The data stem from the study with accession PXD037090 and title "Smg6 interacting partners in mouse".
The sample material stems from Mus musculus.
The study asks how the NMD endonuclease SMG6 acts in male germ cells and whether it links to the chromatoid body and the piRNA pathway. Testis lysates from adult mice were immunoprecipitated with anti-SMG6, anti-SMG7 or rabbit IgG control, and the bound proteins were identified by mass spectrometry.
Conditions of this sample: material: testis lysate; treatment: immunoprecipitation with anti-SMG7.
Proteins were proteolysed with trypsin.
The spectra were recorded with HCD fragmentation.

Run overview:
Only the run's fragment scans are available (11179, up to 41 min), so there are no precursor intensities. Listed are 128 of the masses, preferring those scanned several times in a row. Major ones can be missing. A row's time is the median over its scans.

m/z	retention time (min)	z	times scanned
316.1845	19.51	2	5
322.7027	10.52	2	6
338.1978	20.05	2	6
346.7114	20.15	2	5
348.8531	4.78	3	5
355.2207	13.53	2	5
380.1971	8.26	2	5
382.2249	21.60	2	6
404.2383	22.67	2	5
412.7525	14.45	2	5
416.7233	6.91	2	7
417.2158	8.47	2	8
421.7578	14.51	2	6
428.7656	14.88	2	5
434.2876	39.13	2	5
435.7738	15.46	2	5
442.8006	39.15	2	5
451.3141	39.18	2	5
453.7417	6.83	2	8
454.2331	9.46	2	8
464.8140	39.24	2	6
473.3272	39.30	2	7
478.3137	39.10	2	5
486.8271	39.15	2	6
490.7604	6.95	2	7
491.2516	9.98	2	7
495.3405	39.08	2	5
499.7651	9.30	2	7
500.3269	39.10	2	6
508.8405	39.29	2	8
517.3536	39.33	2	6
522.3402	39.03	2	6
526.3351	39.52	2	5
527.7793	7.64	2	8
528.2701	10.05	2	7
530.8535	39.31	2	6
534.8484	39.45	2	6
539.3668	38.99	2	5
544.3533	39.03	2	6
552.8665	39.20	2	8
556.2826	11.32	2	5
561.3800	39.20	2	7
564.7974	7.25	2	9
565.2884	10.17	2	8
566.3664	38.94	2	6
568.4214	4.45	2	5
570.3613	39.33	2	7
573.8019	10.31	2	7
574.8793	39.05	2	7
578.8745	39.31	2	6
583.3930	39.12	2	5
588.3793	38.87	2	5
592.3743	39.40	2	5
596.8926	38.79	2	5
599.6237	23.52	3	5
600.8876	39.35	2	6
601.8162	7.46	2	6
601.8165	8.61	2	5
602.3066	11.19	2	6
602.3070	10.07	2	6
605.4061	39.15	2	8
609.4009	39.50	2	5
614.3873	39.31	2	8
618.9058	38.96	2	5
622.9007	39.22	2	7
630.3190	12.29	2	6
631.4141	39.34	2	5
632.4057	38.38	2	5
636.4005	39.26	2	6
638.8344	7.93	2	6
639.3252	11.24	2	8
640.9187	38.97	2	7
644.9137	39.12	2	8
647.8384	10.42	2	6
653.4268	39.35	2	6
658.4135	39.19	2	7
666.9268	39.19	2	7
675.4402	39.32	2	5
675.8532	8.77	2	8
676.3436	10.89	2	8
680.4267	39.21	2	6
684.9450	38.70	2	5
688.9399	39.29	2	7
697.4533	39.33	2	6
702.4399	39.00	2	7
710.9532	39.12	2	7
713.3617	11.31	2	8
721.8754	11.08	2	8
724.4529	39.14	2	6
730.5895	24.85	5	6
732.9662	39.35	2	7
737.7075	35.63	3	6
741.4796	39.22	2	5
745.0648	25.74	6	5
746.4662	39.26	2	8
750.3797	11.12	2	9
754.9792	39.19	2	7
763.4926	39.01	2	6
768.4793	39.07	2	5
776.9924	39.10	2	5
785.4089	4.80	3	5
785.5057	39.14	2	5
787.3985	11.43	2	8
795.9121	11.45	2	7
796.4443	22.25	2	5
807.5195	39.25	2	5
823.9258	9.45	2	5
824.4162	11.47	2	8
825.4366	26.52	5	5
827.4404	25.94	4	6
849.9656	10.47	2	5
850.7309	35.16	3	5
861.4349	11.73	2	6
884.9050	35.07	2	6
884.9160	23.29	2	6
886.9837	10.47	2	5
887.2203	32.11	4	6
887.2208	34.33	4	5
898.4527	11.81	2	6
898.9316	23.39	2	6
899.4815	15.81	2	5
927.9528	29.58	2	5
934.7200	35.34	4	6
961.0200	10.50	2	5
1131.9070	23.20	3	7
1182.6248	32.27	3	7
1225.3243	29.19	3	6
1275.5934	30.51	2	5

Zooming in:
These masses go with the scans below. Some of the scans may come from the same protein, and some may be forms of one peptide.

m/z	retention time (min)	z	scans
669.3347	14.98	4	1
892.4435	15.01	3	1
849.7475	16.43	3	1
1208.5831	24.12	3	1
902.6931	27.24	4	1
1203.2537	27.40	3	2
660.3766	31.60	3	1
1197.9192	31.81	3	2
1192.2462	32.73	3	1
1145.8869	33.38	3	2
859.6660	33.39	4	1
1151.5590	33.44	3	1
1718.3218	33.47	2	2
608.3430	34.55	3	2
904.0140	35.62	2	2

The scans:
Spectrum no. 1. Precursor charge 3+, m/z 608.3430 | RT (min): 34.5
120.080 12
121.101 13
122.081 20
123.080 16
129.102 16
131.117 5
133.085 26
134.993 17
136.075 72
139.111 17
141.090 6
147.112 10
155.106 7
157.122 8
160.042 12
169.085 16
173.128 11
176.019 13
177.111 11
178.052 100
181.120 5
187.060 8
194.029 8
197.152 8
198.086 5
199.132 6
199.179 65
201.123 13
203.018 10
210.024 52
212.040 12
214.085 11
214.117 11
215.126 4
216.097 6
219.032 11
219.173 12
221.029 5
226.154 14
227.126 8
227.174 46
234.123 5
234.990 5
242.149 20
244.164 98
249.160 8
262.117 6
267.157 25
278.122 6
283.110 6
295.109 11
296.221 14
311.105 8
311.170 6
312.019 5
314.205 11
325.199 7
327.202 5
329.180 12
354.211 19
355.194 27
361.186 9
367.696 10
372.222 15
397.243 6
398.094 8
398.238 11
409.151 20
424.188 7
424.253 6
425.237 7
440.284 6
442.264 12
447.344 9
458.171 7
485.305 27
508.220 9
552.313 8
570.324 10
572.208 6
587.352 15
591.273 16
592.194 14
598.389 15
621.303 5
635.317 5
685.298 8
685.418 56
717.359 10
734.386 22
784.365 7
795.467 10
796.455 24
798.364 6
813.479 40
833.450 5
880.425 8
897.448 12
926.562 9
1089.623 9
Best candidate: LLVNFM(ox)YLQSLLQPK
Chance of being right: 0.99
Protein: Nonsense-mediated mRNA decay factor SMG5 (Smg5, Q6ZPY2)
Assigned peaks:
mz,ion
147.112,y1
244.164,y2
372.222,y3
485.305,y4
598.389,y5
685.418,y6
813.479,y7
926.562,y8
1089.623,y9
227.174,b2
440.284,b4
587.352,b5
734.386,b6
897.448,b7
129.102,y1-H2O
226.154,y2-H2O
354.211,y3-H2O
355.194,y3-NH3
795.467,y7-H2O
796.455,y7-NH3
398.238,y7-H2O²⁺
570.324,b5-NH3
717.359,b6-NH3
833.450,b7-CH4SO
880.425,b7-NH3
199.179,a2
173.128,int. SL-CO
198.086,int. QS-H2O
201.123,int. SL
214.117,int. VN
216.097,int. QS
234.123,int. NF-CO
242.149,int. LQ
262.117,int. NF
283.110,int. M(ox)Y-CO
295.109,int. FM(ox)
311.105,int. M(ox)Y
311.170,int. LQS-H2O
314.205,int. SLL
327.202,int. LVN
329.180,int. LQS
361.186,int. VNF
409.151,int. NFM(ox)
424.188,int. M(ox)YL
442.264,int. LQSL
458.171,int. FM(ox)Y
508.220,int. VNFM(ox)
120.080,imm F
136.075,imm Y

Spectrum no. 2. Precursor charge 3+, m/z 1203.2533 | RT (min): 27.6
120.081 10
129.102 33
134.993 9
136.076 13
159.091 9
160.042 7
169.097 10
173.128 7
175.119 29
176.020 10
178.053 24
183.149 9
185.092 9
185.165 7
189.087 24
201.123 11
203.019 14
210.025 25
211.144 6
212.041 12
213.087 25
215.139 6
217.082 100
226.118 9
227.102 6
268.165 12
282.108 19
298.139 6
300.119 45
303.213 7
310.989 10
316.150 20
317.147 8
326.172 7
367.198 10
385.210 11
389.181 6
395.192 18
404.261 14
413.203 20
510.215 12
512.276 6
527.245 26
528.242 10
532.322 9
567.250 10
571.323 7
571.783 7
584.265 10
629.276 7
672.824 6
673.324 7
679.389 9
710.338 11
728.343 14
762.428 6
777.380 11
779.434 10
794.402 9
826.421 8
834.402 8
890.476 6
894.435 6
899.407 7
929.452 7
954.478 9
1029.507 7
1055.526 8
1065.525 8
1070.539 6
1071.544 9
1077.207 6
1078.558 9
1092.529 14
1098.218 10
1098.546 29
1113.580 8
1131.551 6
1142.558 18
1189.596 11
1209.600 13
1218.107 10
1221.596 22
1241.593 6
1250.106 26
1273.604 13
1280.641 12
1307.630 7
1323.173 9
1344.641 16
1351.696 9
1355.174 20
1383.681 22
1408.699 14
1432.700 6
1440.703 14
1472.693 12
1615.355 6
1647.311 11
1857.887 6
Best candidate: SEVPDSLNGPLGPSEASIASNLQAMSTQM(ox)FQTKR
Chance of being right: 0.99
Protein: Nonsense-mediated mRNA decay factor SMG5 (Smg5, Q6ZPY2)
Assigned peaks:
mz,ion
175.119,y1
303.213,y2
404.261,y3
532.322,y4
679.389,y5
826.421,y6
954.478,y7
1055.526,y8
1142.558,y9
571.783,y9²⁺
1273.604,y10
1344.641,y11
672.824,y11²⁺
1472.693,y12
1857.887,y16
929.452,y16²⁺
1029.507,y18²⁺
1221.596,y22²⁺
1250.106,y23²⁺
1355.174,y25²⁺
1383.681,y26²⁺
1440.703,y27²⁺
217.082,b2
316.150,b3
413.203,b4
728.343,b7
899.407,b9
762.428,y6-CH4SO
1078.558,y9-CH4SO
1209.600,y10-CH4SO
1280.641,y11-CH4SO
1408.699,y12-CH4SO
1189.596,y22-CH4SO²⁺
1218.107,y23-CH4SO²⁺
1241.593,y23-NH3²⁺
1323.173,y25-CH4SO²⁺
298.139,b3-H2O
395.192,b4-H2O
510.215,b5-H2O
710.338,b7-H2O
1092.529,b11-NH3
189.087,a2
385.210,a4
173.128,int. SL-CO
183.149,int. PL-CO
185.092,int. PS
201.123,int. SL
211.144,int. PL
213.087,int. PD
268.165,int. GPL
282.108,int. PDS-H2O
300.119,int. PDS
317.147,int. STQ
326.172,int. EVP
527.245,int. PDSLN
584.265,int. PDSLNG
120.081,imm F
673.324,y11²⁺ iso1

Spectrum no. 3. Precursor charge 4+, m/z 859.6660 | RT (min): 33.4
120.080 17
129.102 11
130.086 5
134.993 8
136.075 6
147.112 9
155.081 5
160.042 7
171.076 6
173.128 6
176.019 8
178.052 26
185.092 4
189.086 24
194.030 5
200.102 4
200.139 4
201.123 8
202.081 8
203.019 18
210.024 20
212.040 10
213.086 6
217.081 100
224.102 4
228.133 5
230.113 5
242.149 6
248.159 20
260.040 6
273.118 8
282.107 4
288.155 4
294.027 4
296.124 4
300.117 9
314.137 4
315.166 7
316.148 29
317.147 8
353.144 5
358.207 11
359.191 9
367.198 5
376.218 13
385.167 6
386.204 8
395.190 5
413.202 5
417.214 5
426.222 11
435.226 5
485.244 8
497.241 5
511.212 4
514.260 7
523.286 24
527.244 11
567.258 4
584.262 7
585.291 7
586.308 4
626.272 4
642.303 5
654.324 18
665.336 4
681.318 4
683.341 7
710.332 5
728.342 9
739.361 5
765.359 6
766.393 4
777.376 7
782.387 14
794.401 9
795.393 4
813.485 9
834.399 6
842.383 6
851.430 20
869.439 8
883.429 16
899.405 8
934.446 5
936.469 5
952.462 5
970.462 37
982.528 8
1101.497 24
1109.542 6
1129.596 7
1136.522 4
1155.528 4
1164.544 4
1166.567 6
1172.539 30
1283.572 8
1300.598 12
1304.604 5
Relative to scan 2, the neutral mass is about 172.10 Da lighter. Recurring here: that scan's b2, b3, b4, b7 and b9. Shifted by that mass: scan 2's y6 to 654.324 (y5 here), y7 to 782.387 (y6 here), y8 to 883.429 (y7 here), y9 to 970.462 (y8 here), y10 to 1101.497 (y9 here).
Best candidate: SEVPDSLNGPLGPSEASIASNLQAMSTQMFQTK
Chance of being right: 0.99
Protein: Nonsense-mediated mRNA decay factor SMG5 (Smg5, Q6ZPY2)
Assigned peaks:
mz,ion
147.112,y1
248.159,y2
376.218,y3
523.286,y4
654.324,y5
782.387,y6
883.429,y7
970.462,y8
1101.497,y9
1172.539,y10
1300.598,y11
217.081,b2
316.148,b3
413.202,b4
728.342,b7
842.383,b8
899.405,b9
1109.542,b11
1166.567,b12
129.102,y1-H2O
130.086,y1-NH3
358.207,y3-H2O
359.191,y3-NH3
765.359,y6-NH3
1283.572,y11-NH3
834.399,y15-H2O²⁺
934.446,y17-H2O²⁺
395.190,b4-H2O
710.332,b7-H2O
189.086,a2
288.155,a3
155.081,int. GP
173.128,int. SL-CO
185.092,int. PS
200.102,int. QA
200.139,int. LN-CO
201.123,int. SL
202.081,int. SN
213.086,int. PD
228.133,int. LN
230.113,int. TQ
242.149,int. LQ
273.118,int. ASN
282.107,int. PDS-H2O
300.117,int. PDS
315.166,int. SLN
386.204,int. IASN
527.244,int. PDSLN
584.262,int. PDSLNG
120.080,imm F

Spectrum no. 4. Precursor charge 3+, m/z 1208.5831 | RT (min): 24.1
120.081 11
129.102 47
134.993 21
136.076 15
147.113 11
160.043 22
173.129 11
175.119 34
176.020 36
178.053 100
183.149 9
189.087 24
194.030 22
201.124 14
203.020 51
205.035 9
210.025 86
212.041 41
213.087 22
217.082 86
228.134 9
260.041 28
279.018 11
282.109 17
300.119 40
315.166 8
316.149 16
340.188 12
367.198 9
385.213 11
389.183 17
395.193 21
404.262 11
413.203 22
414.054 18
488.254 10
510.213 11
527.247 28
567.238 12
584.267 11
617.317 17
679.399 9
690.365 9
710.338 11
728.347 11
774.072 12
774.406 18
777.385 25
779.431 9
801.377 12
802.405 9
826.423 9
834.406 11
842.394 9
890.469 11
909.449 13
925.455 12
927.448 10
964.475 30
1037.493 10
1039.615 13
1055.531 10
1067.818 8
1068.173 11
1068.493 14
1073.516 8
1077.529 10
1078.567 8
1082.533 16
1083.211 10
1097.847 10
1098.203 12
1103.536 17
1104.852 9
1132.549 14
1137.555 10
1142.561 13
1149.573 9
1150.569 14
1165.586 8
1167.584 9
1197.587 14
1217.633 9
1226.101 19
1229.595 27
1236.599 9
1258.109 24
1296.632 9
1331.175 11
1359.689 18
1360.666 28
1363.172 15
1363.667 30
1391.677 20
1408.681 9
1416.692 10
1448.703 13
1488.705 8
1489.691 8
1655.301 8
Relative to scan 2, this peptide measures about 15.99 Da heavier. The peaks in common include scan 2's b4, b7, y1, y3, y5, y6, y8 and y9. Moved by the same mass, divided by the ion's charge: scan 2's y12 to 1488.705, y18²⁺ to 1037.493, y22²⁺ to 1229.595, y23²⁺ to 1258.109, y25²⁺ to 1363.172.
Best candidate: SEVPDSLNGPLGPSEASIASNLQAM(ox)STQM(ox)FQTKR
Chance of being right: 0.99
Protein: Nonsense-mediated mRNA decay factor SMG5 (Smg5, Q6ZPY2)
Assigned peaks:
mz,ion
175.119,y1
404.262,y3
679.399,y5
826.423,y6
1055.531,y8
1142.561,y9
1488.705,y12
1037.493,y18²⁺
1137.555,y20²⁺
1229.595,y22²⁺
1258.109,y23²⁺
1363.172,y25²⁺
1391.677,y26²⁺
1448.703,y27²⁺
1103.536,y31³⁺
217.082,b2
316.149,b3
413.203,b4
728.347,b7
842.394,b8
1078.567,y9-CH4SO
1296.632,y11-CH4SO
1197.587,y22-CH4SO²⁺
1226.101,y23-CH4SO²⁺
1331.175,y25-CH4SO²⁺
1359.689,y26-CH4SO²⁺
395.193,b4-H2O
510.213,b5-H2O
710.338,b7-H2O
189.087,a2
282.109,int. PDS-H2O
300.119,int. PDS
315.166,int. SLN
527.247,int. PDSLN
584.267,int. PDSLNG
120.081,imm F
1363.667,y25²⁺ iso1

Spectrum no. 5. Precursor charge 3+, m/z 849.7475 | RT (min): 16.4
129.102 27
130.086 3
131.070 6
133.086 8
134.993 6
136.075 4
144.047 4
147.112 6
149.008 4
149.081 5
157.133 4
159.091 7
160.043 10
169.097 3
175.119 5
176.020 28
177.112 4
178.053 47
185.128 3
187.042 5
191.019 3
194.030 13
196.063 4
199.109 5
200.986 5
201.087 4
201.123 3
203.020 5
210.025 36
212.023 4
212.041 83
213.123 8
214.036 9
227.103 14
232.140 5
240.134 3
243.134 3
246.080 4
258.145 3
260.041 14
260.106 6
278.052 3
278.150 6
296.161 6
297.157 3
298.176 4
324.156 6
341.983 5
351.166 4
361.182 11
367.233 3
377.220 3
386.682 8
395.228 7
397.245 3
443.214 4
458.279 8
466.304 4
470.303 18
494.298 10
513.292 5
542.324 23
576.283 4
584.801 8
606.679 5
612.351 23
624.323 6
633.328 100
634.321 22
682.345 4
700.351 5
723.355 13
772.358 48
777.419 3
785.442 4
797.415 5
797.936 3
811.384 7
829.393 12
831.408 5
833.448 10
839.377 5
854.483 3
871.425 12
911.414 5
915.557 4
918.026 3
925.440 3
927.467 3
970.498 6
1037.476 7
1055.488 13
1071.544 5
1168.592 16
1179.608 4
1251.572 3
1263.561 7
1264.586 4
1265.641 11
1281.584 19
Best candidate: EALEKEEPEPEPPTVVPQADEGR as its M+1 isotope
Chance of being right: 0.99
Protein: Nonsense-mediated mRNA decay factor SMG5 (Smg5, Q6ZPY2)
Assigned peaks:
mz,ion
175.119,y1
232.140,y2
361.182,y3
772.358,y7
386.682,y7²⁺
871.425,y8
970.498,y9
1071.544,y10
1168.592,y11
584.801,y11²⁺
1265.641,y12
633.328,y12²⁺
201.087,b2
443.214,b4
700.351,b6
829.393,b7
1055.488,b9
1281.584,b11
576.283,y11-NH3²⁺
624.323,y12-H2O²⁺
296.161,b3-H2O
682.345,b6-H2O
811.384,b7-H2O
1037.476,b9-H2O
927.467,b17-H2O²⁺
297.157,int. PQA
298.176,int. PTV
324.156,int. PEP
395.228,int. PPTV
397.245,int. PTVV
494.298,int. PPTVV

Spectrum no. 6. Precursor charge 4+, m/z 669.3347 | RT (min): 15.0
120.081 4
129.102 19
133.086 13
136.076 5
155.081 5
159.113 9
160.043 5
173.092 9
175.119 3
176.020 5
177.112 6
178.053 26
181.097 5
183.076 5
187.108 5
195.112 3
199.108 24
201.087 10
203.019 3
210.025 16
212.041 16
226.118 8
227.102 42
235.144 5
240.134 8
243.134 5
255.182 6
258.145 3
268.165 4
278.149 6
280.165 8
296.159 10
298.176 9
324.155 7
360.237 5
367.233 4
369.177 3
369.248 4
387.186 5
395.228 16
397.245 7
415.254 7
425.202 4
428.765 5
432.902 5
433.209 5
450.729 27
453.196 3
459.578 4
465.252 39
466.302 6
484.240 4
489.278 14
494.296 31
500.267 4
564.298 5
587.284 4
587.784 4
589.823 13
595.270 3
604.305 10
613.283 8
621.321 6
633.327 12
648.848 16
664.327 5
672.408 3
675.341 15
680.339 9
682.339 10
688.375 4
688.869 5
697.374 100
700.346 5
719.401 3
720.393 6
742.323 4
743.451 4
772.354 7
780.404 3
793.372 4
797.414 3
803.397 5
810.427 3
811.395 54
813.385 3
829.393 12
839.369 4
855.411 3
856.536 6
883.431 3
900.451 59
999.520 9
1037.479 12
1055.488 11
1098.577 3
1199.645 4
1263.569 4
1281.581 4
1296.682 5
Best candidate: EALEKEEPEPEPPTVVPQADEGRK
Chance of being right: 0.99
Protein: Nonsense-mediated mRNA decay factor SMG5 (Smg5, Q6ZPY2)
Assigned peaks:
mz,ion
360.237,y3
489.278,y4
604.305,y5
675.341,y6
803.397,y7
900.451,y8
450.729,y8²⁺
999.520,y9
500.267,y9²⁺
1199.645,y11
1296.682,y12
648.848,y12²⁺
432.902,y12³⁺
697.374,y13²⁺
465.252,y13³⁺
810.427,y15²⁺
201.087,b2
700.346,b6
829.393,b7
1055.488,b9
1281.581,b11
129.102,y1-H2O
883.431,y8-NH3
688.375,y13-H2O²⁺
183.076,b2-H2O
296.159,b3-H2O
425.202,b4-H2O
682.339,b6-H2O
1037.479,b9-H2O
1263.569,b11-H2O
173.092,a2
181.097,int. PT-H2O
195.112,int. PP
199.108,int. PT
226.118,int. PQ
227.102,int. EP
240.134,int. EK-H2O
243.134,int. LE
258.145,int. EK
280.165,int. PTV-H2O
298.176,int. PTV
324.155,int. PEP
369.177,int. EKE-H2O
387.186,int. EKE
395.228,int. PPTV
397.245,int. PTVV
453.196,int. EPEP
484.240,int. KEEP
494.296,int. PPTVV
621.321,int. PEPPTV

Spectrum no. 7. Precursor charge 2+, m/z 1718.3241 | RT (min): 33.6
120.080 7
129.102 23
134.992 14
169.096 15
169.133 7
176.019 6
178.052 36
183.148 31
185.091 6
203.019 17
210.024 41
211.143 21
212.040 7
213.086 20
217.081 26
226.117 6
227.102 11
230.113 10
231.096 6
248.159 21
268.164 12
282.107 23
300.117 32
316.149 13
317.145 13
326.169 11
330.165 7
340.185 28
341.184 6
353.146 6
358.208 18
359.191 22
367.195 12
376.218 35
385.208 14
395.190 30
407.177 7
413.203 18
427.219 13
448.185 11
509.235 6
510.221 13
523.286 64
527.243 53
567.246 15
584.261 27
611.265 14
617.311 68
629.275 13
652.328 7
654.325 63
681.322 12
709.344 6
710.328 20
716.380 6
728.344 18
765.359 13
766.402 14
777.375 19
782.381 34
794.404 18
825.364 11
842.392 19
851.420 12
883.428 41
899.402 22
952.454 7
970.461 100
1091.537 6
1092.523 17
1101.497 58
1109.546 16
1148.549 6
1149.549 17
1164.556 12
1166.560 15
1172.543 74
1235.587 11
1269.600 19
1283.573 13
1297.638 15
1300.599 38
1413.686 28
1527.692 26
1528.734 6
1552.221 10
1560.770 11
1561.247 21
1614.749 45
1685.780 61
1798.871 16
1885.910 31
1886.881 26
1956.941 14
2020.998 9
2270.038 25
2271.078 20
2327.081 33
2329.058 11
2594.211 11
Same neutral mass as scan 3, in a different charge state and at about the same time. The peaks in common include that scan's y4, y5, y6, y7, y8, y9, y10 and y11.
Best candidate: SEVPDSLNGPLGPSEASIASNLQAMSTQMFQTK
Chance of being right: 0.99
Protein: Nonsense-mediated mRNA decay factor SMG5 (Smg5, Q6ZPY2)
Assigned peaks:
mz,ion
248.159,y2
376.218,y3
523.286,y4
654.325,y5
782.381,y6
883.428,y7
970.461,y8
1101.497,y9
1172.543,y10
1300.599,y11
1413.686,y12
1614.749,y14
1685.780,y15
1798.871,y16
1885.910,y17
1956.941,y18
2270.038,y21
2327.081,y22
2594.211,y25
1297.638,y25²⁺
1560.770,y30²⁺
217.081,b2
316.149,b3
413.203,b4
728.344,b7
842.392,b8
899.402,b9
1109.546,b11
1166.560,b12
129.102,y1-H2O
358.208,y3-H2O
359.191,y3-NH3
765.359,y6-NH3
952.454,y8-H2O
1283.573,y11-NH3
1552.221,y30-NH3²⁺
395.190,b4-H2O
510.221,b5-H2O
710.328,b7-H2O
825.364,b8-NH3
1091.537,b11-H2O
1092.523,b11-NH3
1148.549,b12-H2O
1149.549,b12-NH3
385.208,a4
183.148,int. PL-CO
185.091,int. PS
211.143,int. PL
213.086,int. PD
230.113,int. TQ
268.164,int. GPL
282.107,int. PDS-H2O
300.117,int. PDS
317.145,int. STQ
326.169,int. EVP
448.185,int. MSTQ
527.243,int. PDSLN
584.261,int. PDSLNG
120.080,imm F

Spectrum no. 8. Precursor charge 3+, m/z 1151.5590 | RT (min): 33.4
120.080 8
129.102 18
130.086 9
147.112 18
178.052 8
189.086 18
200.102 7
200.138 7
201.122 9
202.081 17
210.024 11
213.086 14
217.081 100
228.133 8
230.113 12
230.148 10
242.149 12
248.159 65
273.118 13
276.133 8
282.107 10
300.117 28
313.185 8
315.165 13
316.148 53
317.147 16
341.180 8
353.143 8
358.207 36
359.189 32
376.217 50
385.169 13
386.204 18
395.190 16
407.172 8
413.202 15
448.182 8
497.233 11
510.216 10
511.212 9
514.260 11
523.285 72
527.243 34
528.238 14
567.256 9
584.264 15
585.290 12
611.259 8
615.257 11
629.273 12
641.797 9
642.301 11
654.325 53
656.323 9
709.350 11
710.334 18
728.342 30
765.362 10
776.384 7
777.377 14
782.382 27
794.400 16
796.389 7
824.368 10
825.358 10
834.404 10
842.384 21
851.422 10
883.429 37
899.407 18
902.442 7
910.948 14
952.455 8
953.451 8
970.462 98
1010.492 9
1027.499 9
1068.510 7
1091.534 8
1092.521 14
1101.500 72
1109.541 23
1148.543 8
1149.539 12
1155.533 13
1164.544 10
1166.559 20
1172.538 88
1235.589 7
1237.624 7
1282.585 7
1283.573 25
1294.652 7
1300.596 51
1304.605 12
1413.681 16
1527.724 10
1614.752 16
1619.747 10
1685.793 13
Best candidate: SEVPDSLNGPLGP(ox)SEASIASNLQAMSTQMFQTK as its M+1 isotope
Chance of being right: 0.99
Protein: Nonsense-mediated mRNA decay factor SMG5 (Smg5, Q6ZPY2)
Assigned peaks:
mz,ion
147.112,y1
248.159,y2
376.217,y3
523.285,y4
654.325,y5
782.382,y6
883.429,y7
970.462,y8
1101.500,y9
1172.538,y10
1300.596,y11
1413.681,y12
1527.724,y13
1614.752,y14
1685.793,y15
217.081,b2
316.148,b3
413.202,b4
615.257,b6
728.342,b7
842.384,b8
899.407,b9
1109.541,b11
1166.559,b12
129.102,y1-H2O
130.086,y1-NH3
230.148,y2-H2O
358.207,y3-H2O
359.189,y3-NH3
765.362,y6-NH3
952.455,y8-H2O
1282.585,y11-H2O
1283.573,y11-NH3
641.797,y11-H2O²⁺
395.190,b4-H2O
510.216,b5-H2O
710.334,b7-H2O
824.368,b8-H2O
825.358,b8-NH3
1091.534,b11-H2O
1092.521,b11-NH3
1148.543,b12-H2O
1149.539,b12-NH3
189.086,a2
200.102,int. QA
200.138,int. LN-CO
201.122,int. SL
202.081,int. SN
213.086,int. PD
228.133,int. LN
230.113,int. TQ
242.149,int. LQ
273.118,int. ASN
276.133,int. FQ
282.107,int. PDS-H2O
300.117,int. PDS
313.185,int. LQA
315.165,int. SLN
317.147,int. STQ
386.204,int. IASN
407.172,int. QMF
448.182,int. MSTQ
527.243,int. PDSLN
584.264,int. PDSLNG
120.080,imm F
642.301,y11-H2O²⁺ iso1
953.451,y8-H2O iso1

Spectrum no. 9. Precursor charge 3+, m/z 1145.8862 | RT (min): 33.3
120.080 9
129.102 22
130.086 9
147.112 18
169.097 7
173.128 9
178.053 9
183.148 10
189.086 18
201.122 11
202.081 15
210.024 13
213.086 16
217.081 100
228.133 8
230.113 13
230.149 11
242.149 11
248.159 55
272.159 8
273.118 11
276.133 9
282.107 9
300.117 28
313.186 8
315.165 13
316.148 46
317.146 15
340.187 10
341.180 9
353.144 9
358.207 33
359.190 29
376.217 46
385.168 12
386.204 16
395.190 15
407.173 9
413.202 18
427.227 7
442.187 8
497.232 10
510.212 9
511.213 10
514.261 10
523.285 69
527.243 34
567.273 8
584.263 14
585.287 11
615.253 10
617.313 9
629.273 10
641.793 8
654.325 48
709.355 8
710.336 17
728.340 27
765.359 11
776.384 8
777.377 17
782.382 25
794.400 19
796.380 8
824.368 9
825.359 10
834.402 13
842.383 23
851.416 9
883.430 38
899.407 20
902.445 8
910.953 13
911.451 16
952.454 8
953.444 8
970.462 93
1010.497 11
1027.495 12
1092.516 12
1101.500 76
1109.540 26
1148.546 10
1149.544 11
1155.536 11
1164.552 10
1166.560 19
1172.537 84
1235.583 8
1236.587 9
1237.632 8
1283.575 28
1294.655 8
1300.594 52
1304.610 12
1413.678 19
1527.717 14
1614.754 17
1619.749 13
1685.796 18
The same neutral mass as scan 3, at another charge and at about the same time. Shared peaks include scan 3's y4, y5, y6, y7, y8, y9, y10 and y11.
Best candidate: SEVPDSLNGPLGPSEASIASNLQAMSTQMFQTK
Chance of being right: 0.99
Protein: Nonsense-mediated mRNA decay factor SMG5 (Smg5, Q6ZPY2)
Assigned peaks:
mz,ion
147.112,y1
248.159,y2
376.217,y3
523.285,y4
654.325,y5
782.382,y6
883.430,y7
970.462,y8
1101.500,y9
1172.537,y10
1300.594,y11
1413.678,y12
1527.717,y13
1614.754,y14
1685.796,y15
217.081,b2
316.148,b3
413.202,b4
615.253,b6
728.340,b7
842.383,b8
899.407,b9
1109.540,b11
1166.560,b12
129.102,y1-H2O
130.086,y1-NH3
230.149,y2-H2O
358.207,y3-H2O
359.190,y3-NH3
765.359,y6-NH3
952.454,y8-H2O
1283.575,y11-NH3
641.793,y11-H2O²⁺
1155.536,y22-NH3²⁺
395.190,b4-H2O
510.212,b5-H2O
710.336,b7-H2O
824.368,b8-H2O
825.359,b8-NH3
1092.516,b11-NH3
1148.546,b12-H2O
1149.544,b12-NH3
1619.749,b17-H2O
189.086,a2
173.128,int. SL-CO
201.122,int. SL
202.081,int. SN
213.086,int. PD
228.133,int. LN
230.113,int. TQ
242.149,int. LQ
272.159,int. ASI
273.118,int. ASN
276.133,int. FQ
282.107,int. PDS-H2O
300.117,int. PDS
313.186,int. LQA
315.165,int. SLN
317.146,int. STQ
385.168,int. PSEA
386.204,int. IASN
407.173,int. QMF
427.227,int. NLQA
527.243,int. PDSLN
584.263,int. PDSLNG
585.287,int. PSEASI
120.080,imm F

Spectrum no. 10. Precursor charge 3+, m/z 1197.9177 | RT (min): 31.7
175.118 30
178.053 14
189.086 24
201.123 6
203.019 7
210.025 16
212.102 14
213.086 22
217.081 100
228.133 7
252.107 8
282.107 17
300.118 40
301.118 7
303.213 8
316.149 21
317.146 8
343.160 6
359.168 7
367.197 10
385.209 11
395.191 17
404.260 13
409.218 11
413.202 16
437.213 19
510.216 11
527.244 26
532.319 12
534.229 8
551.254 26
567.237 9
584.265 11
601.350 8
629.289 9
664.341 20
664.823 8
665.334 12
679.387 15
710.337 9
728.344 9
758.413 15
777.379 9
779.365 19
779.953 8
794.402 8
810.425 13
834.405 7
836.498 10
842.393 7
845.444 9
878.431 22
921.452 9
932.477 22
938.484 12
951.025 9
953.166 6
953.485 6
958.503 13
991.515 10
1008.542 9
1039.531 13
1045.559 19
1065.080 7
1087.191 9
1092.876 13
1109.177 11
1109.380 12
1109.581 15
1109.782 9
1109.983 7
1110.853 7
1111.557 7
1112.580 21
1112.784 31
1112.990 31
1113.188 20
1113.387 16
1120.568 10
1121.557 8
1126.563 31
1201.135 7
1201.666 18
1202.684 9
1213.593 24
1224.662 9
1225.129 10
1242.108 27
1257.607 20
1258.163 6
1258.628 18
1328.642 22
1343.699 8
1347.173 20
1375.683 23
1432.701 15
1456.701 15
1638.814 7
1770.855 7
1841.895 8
Compared with scan 2, this peptide measures about 16.01 Da lighter. The peaks in common include scan 2's b3, b4, b7, y1, y2, y3, y4 and y5. Moved by the same mass: that scan's y6 to 810.425, y7 to 938.484, y8 to 1039.531, y9 to 1126.563, y10 to 1257.607.
Best candidate: SEVPDSLNGPLGPSEASIASNLQAMSTQMFQTKR
Chance of being right: 0.99
Protein: Nonsense-mediated mRNA decay factor SMG5 (Smg5, Q6ZPY2)
Assigned peaks:
mz,ion
175.118,y1
303.213,y2
404.260,y3
532.319,y4
679.387,y5
810.425,y6
938.484,y7
1039.531,y8
1126.563,y9
1257.607,y10
1328.642,y11
664.823,y11²⁺
1456.701,y12
1770.855,y15
1841.895,y16
921.452,y16²⁺
1121.557,y20²⁺
1213.593,y22²⁺
1242.108,y23²⁺
1347.173,y25²⁺
1375.683,y26²⁺
1432.701,y27²⁺
1638.814,y31²⁺
1092.876,y31³⁺
217.081,b2
316.149,b3
413.202,b4
728.344,b7
842.393,b8
395.191,b4-H2O
510.216,b5-H2O
710.337,b7-H2O
189.086,a2
385.209,a4
282.107,int. PDS-H2O
300.118,int. PDS
317.146,int. STQ
527.244,int. PDSLN
584.265,int. PDSLNG

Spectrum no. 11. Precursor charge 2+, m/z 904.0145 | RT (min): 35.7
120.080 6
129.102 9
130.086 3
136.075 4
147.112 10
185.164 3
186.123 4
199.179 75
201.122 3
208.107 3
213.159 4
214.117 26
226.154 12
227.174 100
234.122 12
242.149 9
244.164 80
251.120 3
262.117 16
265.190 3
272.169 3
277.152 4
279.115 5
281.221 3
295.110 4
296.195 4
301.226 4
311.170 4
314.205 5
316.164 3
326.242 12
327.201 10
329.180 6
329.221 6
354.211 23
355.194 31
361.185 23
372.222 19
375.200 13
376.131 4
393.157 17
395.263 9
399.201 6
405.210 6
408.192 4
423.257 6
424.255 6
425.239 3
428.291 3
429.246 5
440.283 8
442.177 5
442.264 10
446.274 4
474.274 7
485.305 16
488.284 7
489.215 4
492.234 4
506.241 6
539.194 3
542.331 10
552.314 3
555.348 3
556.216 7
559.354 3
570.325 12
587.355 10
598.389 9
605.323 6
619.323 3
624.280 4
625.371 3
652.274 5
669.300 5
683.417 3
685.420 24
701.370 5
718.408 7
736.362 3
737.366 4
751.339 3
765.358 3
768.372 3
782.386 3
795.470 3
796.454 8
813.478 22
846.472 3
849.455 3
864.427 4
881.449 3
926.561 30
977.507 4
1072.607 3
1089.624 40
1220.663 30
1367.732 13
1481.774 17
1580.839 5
Against scan 1, this peptide measures about 15.99 Da lighter. The peaks in common include that scan's y2, y3, y4, y5, y6, y7, y8 and y9. Shifted by that mass: that scan's b7 to 881.449.
Best candidate: LLVNFMYLQSLLQPK
Chance of being right: 0.99
Protein: Nonsense-mediated mRNA decay factor SMG5 (Smg5, Q6ZPY2)
Assigned peaks:
mz,ion
147.112,y1
244.164,y2
372.222,y3
485.305,y4
598.389,y5
685.420,y6
813.478,y7
926.561,y8
1089.624,y9
1220.663,y10
1367.732,y11
1481.774,y12
1580.839,y13
227.174,b2
326.242,b3
440.283,b4
587.355,b5
881.449,b7
129.102,y1-H2O
130.086,y1-NH3
226.154,y2-H2O
354.211,y3-H2O
355.194,y3-NH3
795.470,y7-H2O
796.454,y7-NH3
1072.607,y9-NH3
423.257,b4-NH3
570.325,b5-NH3
701.370,b6-NH3
864.427,b7-NH3
977.507,b8-NH3
199.179,a2
559.354,a5
185.164,int. LV-CO
186.123,int. VN-CO
201.122,int. SL
213.159,int. LV
214.117,int. VN
234.122,int. NF-CO
242.149,int. LQ
251.120,int. FM-CO
262.117,int. NF
277.152,int. YL
279.115,int. FM
295.110,int. MY
296.195,int. SLL-H2O
311.170,int. LQS-H2O
314.205,int. SLL
327.201,int. LVN
329.180,int. LQS
361.185,int. VNF
393.157,int. NFM
405.210,int. YLQ
408.192,int. MYL
442.177,int. FMY
442.264,int. LQSL
556.216,int. NFMY
120.080,imm F
136.075,imm Y

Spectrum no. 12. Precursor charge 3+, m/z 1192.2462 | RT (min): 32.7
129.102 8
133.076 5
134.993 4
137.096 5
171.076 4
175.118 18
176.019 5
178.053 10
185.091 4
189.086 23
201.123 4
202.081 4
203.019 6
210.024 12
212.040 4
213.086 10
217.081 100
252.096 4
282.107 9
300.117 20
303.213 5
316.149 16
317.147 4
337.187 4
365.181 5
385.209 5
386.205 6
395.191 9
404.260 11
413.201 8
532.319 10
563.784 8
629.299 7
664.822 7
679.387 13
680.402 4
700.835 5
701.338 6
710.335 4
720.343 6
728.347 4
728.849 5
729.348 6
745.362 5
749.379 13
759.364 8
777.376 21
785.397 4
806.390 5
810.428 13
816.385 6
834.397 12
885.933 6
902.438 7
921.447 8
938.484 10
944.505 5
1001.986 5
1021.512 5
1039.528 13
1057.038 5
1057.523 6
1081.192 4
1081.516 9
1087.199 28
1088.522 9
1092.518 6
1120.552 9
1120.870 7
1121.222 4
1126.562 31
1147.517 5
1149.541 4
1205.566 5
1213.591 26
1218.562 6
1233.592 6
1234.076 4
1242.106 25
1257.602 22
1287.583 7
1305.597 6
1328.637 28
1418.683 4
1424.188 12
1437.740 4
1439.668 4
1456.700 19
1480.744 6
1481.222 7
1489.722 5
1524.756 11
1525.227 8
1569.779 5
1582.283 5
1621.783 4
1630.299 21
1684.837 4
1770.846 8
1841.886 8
Against scan 10, the neutral mass is about 17.01 Da lighter. Shared peaks include scan 10's y11, y11²⁺, y12, y15, y16, y16²⁺, y22²⁺ and y23²⁺. Shifted by that mass, divided by the ion's charge: that scan's y27²⁺ to 1424.188, y31²⁺ to 1630.299.
Best candidate: SEVPDSLN(-nh3)GPLGPSEASIASNLQAMSTQMFQTKR
Chance of being right: 0.70
Protein: Nonsense-mediated mRNA decay factor SMG5 (Smg5, Q6ZPY2), if the peptide is right
Assigned peaks:
mz,ion
175.118,y1
303.213,y2
404.260,y3
532.319,y4
679.387,y5
810.428,y6
938.484,y7
1039.528,y8
1126.562,y9
563.784,y9²⁺
1257.602,y10
629.299,y10²⁺
1328.637,y11
664.822,y11²⁺
1456.700,y12
728.849,y12²⁺
1569.779,y13
785.397,y13²⁺
1770.846,y15
885.933,y15²⁺
1841.886,y16
921.447,y16²⁺
1021.512,y18²⁺
1057.038,y19²⁺
1213.591,y22²⁺
1242.106,y23²⁺
1424.188,y27²⁺
1480.744,y28²⁺
1630.299,y31²⁺
217.081,b2
316.149,b3
413.201,b4
728.347,b7
1092.518,b11
1149.541,b12
1439.668,y12-NH3
720.343,y12-NH3²⁺
1233.592,y23-NH3²⁺
1621.783,y31-NH3²⁺
395.191,b4-H2O
710.335,b7-H2O
189.086,a2
385.209,a4
185.091,int. PS
201.123,int. SL
202.081,int. SN
213.086,int. PD
252.096,int. N(-nh3)GP
282.107,int. PDS-H2O
300.117,int. PDS
317.147,int. STQ
365.181,int. LN(-nh3)GP
729.348,y12²⁺ iso1

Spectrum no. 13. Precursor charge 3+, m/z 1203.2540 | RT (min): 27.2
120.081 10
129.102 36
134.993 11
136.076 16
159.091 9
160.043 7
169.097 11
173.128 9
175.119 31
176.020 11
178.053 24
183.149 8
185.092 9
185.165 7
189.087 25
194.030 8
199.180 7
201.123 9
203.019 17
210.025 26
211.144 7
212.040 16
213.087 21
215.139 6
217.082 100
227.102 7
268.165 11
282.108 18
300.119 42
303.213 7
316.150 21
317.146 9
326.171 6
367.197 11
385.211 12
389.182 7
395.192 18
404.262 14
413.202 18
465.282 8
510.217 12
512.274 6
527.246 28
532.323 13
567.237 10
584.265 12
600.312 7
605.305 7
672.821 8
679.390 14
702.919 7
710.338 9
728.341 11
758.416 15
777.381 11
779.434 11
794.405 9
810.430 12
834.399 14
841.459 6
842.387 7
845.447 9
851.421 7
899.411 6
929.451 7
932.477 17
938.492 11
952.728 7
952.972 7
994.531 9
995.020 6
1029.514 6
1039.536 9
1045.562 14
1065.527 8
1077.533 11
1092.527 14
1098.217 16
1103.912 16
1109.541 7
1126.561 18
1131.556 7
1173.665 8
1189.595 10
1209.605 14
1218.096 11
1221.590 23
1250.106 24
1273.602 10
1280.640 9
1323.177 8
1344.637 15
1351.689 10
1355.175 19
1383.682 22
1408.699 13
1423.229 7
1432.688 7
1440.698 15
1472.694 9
Same precursor as scan 2 and at about the same time. A modification may sit on another residue here, which would move the fragments between the two sites. The peaks in common include that scan's y12, y16²⁺, y18²⁺, y22²⁺, y23²⁺, y25²⁺, y26²⁺ and y27²⁺.
Best candidate: SEVPDSLNGPLGPSEASIASNLQAM(ox)STQMFQTKR
Chance of being right: 0.99
Protein: Nonsense-mediated mRNA decay factor SMG5 (Smg5, Q6ZPY2)
Assigned peaks:
mz,ion
175.119,y1
303.213,y2
404.262,y3
532.323,y4
679.390,y5
810.430,y6
938.492,y7
1039.536,y8
1126.561,y9
1273.602,y10
1344.637,y11
672.821,y11²⁺
1472.694,y12
929.451,y16²⁺
1029.514,y18²⁺
1221.590,y22²⁺
1250.106,y23²⁺
1355.175,y25²⁺
1383.682,y26²⁺
1440.698,y27²⁺
217.082,b2
316.150,b3
413.202,b4
728.341,b7
842.387,b8
899.411,b9
1109.541,b11
1209.605,y10-CH4SO
1280.640,y11-CH4SO
1408.699,y12-CH4SO
1189.595,y22-CH4SO²⁺
1218.096,y23-CH4SO²⁺
1323.177,y25-CH4SO²⁺
1351.689,y26-CH4SO²⁺
395.192,b4-H2O
510.217,b5-H2O
710.338,b7-H2O
1092.527,b11-NH3
189.087,a2
173.128,int. SL-CO
183.149,int. PL-CO
185.092,int. PS
201.123,int. SL
211.144,int. PL
213.087,int. PD
268.165,int. GPL
282.108,int. PDS-H2O
300.119,int. PDS
317.146,int. STQ
326.171,int. EVP
527.246,int. PDSLN
584.265,int. PDSLNG
120.081,imm F

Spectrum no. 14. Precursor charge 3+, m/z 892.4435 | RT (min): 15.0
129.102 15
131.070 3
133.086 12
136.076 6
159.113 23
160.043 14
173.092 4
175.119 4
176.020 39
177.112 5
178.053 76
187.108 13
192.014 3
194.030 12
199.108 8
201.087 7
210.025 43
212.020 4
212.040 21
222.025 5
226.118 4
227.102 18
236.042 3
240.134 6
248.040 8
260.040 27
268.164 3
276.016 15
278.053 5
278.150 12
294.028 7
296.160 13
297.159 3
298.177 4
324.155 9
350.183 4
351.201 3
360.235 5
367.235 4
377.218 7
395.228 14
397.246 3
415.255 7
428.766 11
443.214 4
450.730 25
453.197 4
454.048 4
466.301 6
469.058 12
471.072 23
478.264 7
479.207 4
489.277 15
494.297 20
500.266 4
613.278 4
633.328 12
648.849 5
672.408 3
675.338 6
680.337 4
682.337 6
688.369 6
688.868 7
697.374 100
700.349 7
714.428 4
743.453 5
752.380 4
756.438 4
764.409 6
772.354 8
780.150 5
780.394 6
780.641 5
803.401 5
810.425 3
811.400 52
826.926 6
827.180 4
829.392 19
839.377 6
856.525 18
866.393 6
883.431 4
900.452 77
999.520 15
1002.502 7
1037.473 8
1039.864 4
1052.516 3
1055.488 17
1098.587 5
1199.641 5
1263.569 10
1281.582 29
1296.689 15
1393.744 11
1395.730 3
Best candidate: EALEKEEPEPEPPTVVPQADEGRK as its M+1 isotope
Chance of being right: 0.99
Protein: Nonsense-mediated mRNA decay factor SMG5 (Smg5, Q6ZPY2)
Assigned peaks:
mz,ion
360.235,y3
489.277,y4
675.338,y6
803.401,y7
900.452,y8
450.730,y8²⁺
999.520,y9
500.266,y9²⁺
1098.587,y10
1199.641,y11
1296.689,y12
648.849,y12²⁺
1393.744,y13
697.374,y13²⁺
810.425,y15²⁺
1052.516,y19²⁺
201.087,b2
443.214,b4
700.349,b6
829.392,b7
1055.488,b9
1281.582,b11
129.102,y1-H2O
883.431,y8-NH3
688.369,y13-H2O²⁺
688.868,y13-NH3²⁺
296.160,b3-H2O
682.337,b6-H2O
1037.473,b9-H2O
1263.569,b11-H2O
173.092,a2
298.177,int. PTV
324.155,int. PEP
395.228,int. PPTV
397.246,int. PTVV
453.197,int. EPEP
494.297,int. PPTVV

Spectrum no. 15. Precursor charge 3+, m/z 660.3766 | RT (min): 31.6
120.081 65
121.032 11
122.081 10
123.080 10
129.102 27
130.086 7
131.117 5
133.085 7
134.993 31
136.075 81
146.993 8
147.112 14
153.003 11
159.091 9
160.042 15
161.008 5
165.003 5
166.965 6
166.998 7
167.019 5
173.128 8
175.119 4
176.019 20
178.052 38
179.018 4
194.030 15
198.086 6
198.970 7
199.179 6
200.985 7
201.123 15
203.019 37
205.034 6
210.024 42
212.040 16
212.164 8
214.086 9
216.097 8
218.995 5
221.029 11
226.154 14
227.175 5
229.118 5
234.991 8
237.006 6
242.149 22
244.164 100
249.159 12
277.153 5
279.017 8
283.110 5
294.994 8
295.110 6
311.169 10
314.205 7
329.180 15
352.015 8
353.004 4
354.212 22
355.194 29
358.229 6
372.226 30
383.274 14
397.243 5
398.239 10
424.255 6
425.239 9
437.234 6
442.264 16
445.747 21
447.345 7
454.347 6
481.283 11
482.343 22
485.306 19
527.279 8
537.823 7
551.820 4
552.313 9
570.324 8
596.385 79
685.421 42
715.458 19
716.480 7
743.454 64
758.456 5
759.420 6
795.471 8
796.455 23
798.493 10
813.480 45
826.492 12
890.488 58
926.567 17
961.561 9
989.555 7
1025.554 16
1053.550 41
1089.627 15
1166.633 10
Compared with scan 1, the neutral mass is about 156.10 Da heavier. Shared peaks include that scan's y1, y2, y3, y4, y6, y7, y8 and y9. Moved by the same mass: that scan's b2 to 383.274 (b3 here), b4 to 596.385 (b5 here), b5 to 743.454 (b6 here), b6 to 890.488 (b7 here), b7 to 1053.550 (b8 here).
Best candidate: RLLVNFM(ox)YLQSLLQPK
Chance of being right: 0.99
Protein: Nonsense-mediated mRNA decay factor SMG5 (Smg5, Q6ZPY2)
Assigned peaks:
mz,ion
147.112,y1
244.164,y2
372.226,y3
485.306,y4
685.421,y6
813.480,y7
926.567,y8
1089.627,y9
383.274,b3
482.343,b4
596.385,b5
743.454,b6
890.488,b7
445.747,b7²⁺
1053.550,b8
527.279,b8²⁺
1166.633,b9
129.102,y1-H2O
130.086,y1-NH3
226.154,y2-H2O
354.212,y3-H2O
355.194,y3-NH3
795.471,y7-H2O
796.455,y7-NH3
398.239,y7-H2O²⁺
826.492,b7-CH4SO
437.234,b7-NH3²⁺
989.555,b8-CH4SO
454.347,a4
715.458,a6
1025.554,a8
173.128,int. SL-CO
198.086,int. QS-H2O
199.179,int. LL-CO
201.123,int. SL
216.097,int. QS
227.175,int. LL
242.149,int. LQ
249.159,int. YL-CO
277.153,int. YL
295.110,int. FM(ox)
311.169,int. LQS-H2O
314.205,int. SLL
329.180,int. LQS
442.264,int. LQSL
120.081,imm F
136.075,imm Y

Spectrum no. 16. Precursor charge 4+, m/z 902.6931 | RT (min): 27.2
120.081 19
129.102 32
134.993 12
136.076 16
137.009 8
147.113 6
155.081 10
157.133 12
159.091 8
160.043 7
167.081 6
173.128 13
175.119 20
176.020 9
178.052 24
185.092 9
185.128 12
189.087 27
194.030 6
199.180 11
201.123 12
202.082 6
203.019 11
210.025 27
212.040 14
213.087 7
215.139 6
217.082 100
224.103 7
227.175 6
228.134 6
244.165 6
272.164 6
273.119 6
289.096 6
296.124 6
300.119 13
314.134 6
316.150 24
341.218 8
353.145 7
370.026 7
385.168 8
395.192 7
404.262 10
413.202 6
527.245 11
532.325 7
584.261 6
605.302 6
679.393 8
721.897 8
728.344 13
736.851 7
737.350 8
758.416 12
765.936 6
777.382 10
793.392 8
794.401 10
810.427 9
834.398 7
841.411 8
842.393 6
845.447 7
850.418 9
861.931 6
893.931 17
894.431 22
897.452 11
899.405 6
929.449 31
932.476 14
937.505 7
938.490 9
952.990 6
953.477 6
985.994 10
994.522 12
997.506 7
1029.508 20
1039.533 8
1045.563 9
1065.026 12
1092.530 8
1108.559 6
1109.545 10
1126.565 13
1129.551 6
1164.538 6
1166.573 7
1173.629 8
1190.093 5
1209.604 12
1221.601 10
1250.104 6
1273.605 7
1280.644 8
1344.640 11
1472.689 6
Same neutral mass as scan 13, in a different charge state and at about the same time. Recurring here: that scan's y9, y10, y11, y12, y16²⁺, y18²⁺, y22²⁺ and y23²⁺.
Best candidate: SEVPDSLNGPLGPSEASIASNLQAM(ox)STQMFQTKR
Chance of being right: 0.99
Protein: Nonsense-mediated mRNA decay factor SMG5 (Smg5, Q6ZPY2)
Assigned peaks:
mz,ion
175.119,y1
404.262,y3
532.325,y4
679.393,y5
810.427,y6
938.490,y7
1039.533,y8
1126.565,y9
1273.605,y10
1344.640,y11
1472.689,y12
736.851,y12²⁺
793.392,y13²⁺
850.418,y14²⁺
893.931,y15²⁺
929.449,y16²⁺
985.994,y17²⁺
1029.508,y18²⁺
1065.026,y19²⁺
1129.551,y20²⁺
1221.601,y22²⁺
1250.104,y23²⁺
217.082,b2
316.150,b3
413.202,b4
728.344,b7
842.393,b8
899.405,b9
1109.545,b11
1166.573,b12
1108.559,y9-H2O
1209.604,y10-CH4SO
1280.644,y11-CH4SO
841.411,y14-H2O²⁺
861.931,y15-CH4SO²⁺
897.452,y16-CH4SO²⁺
997.506,y18-CH4SO²⁺
1164.538,y21-NH3²⁺
395.192,b4-H2O
1092.530,b11-NH3
189.087,a2
155.081,int. GP
157.133,int. IA-CO
167.081,int. PS-H2O
173.128,int. SL-CO
185.092,int. PS
185.128,int. IA
201.123,int. SL
202.082,int. SN
213.087,int. PD
228.134,int. LN
273.119,int. ASN
296.124,int. PSE-H2O
300.119,int. PDS
314.134,int. PSE
527.245,int. PDSLN
120.081,imm F
737.350,y12²⁺ iso1
894.431,y15²⁺ iso1

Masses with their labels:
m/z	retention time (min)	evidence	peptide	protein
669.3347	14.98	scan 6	EALEKEEPEPEPPTVVPQADEGRK	Smg5
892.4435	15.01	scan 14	EALEKEEPEPEPPTVVPQADEGRK as its M+1 isotope	Smg5
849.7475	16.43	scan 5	EALEKEEPEPEPPTVVPQADEGR as its M+1 isotope	Smg5
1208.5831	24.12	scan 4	SEVPDSLNGPLGPSEASIASNLQAM(ox)STQM(ox)FQTKR	Smg5
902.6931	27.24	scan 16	SEVPDSLNGPLGPSEASIASNLQAM(ox)STQMFQTKR	Smg5
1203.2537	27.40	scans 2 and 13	SEVPDSLNGPLGPSEASIASNLQAM(ox)STQMFQTKR	Smg5
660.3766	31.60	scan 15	RLLVNFM(ox)YLQSLLQPK	Smg5
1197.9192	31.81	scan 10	SEVPDSLNGPLGPSEASIASNLQAMSTQMFQTKR	Smg5
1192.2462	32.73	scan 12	SEVPDSLN(-nh3)GPLGPSEASIASNLQAMSTQMFQTKR (uncertain)	Smg5, if the peptide is right
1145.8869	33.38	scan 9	SEVPDSLNGPLGPSEASIASNLQAMSTQMFQTK	Smg5
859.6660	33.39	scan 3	SEVPDSLNGPLGPSEASIASNLQAMSTQMFQTK	Smg5
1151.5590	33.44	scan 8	SEVPDSLNGPLGP(ox)SEASIASNLQAMSTQMFQTK as its M+1 isotope	Smg5
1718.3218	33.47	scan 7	SEVPDSLNGPLGPSEASIASNLQAMSTQMFQTK	Smg5
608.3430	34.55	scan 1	LLVNFM(ox)YLQSLLQPK	Smg5
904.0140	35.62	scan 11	LLVNFMYLQSLLQPK	Smg5

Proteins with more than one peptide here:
- Scans 1, 2, 3, 4, 5, 6, 7, 8, 9, 10, 11, 13, 14, 15 and 16: 6 peptides of Nonsense-mediated mRNA decay factor SMG5 (Smg5, Q6ZPY2). These scans cover residues 286-301, 425-448 and 547-580 of its 1017 residues. Scan 12 may belong here too.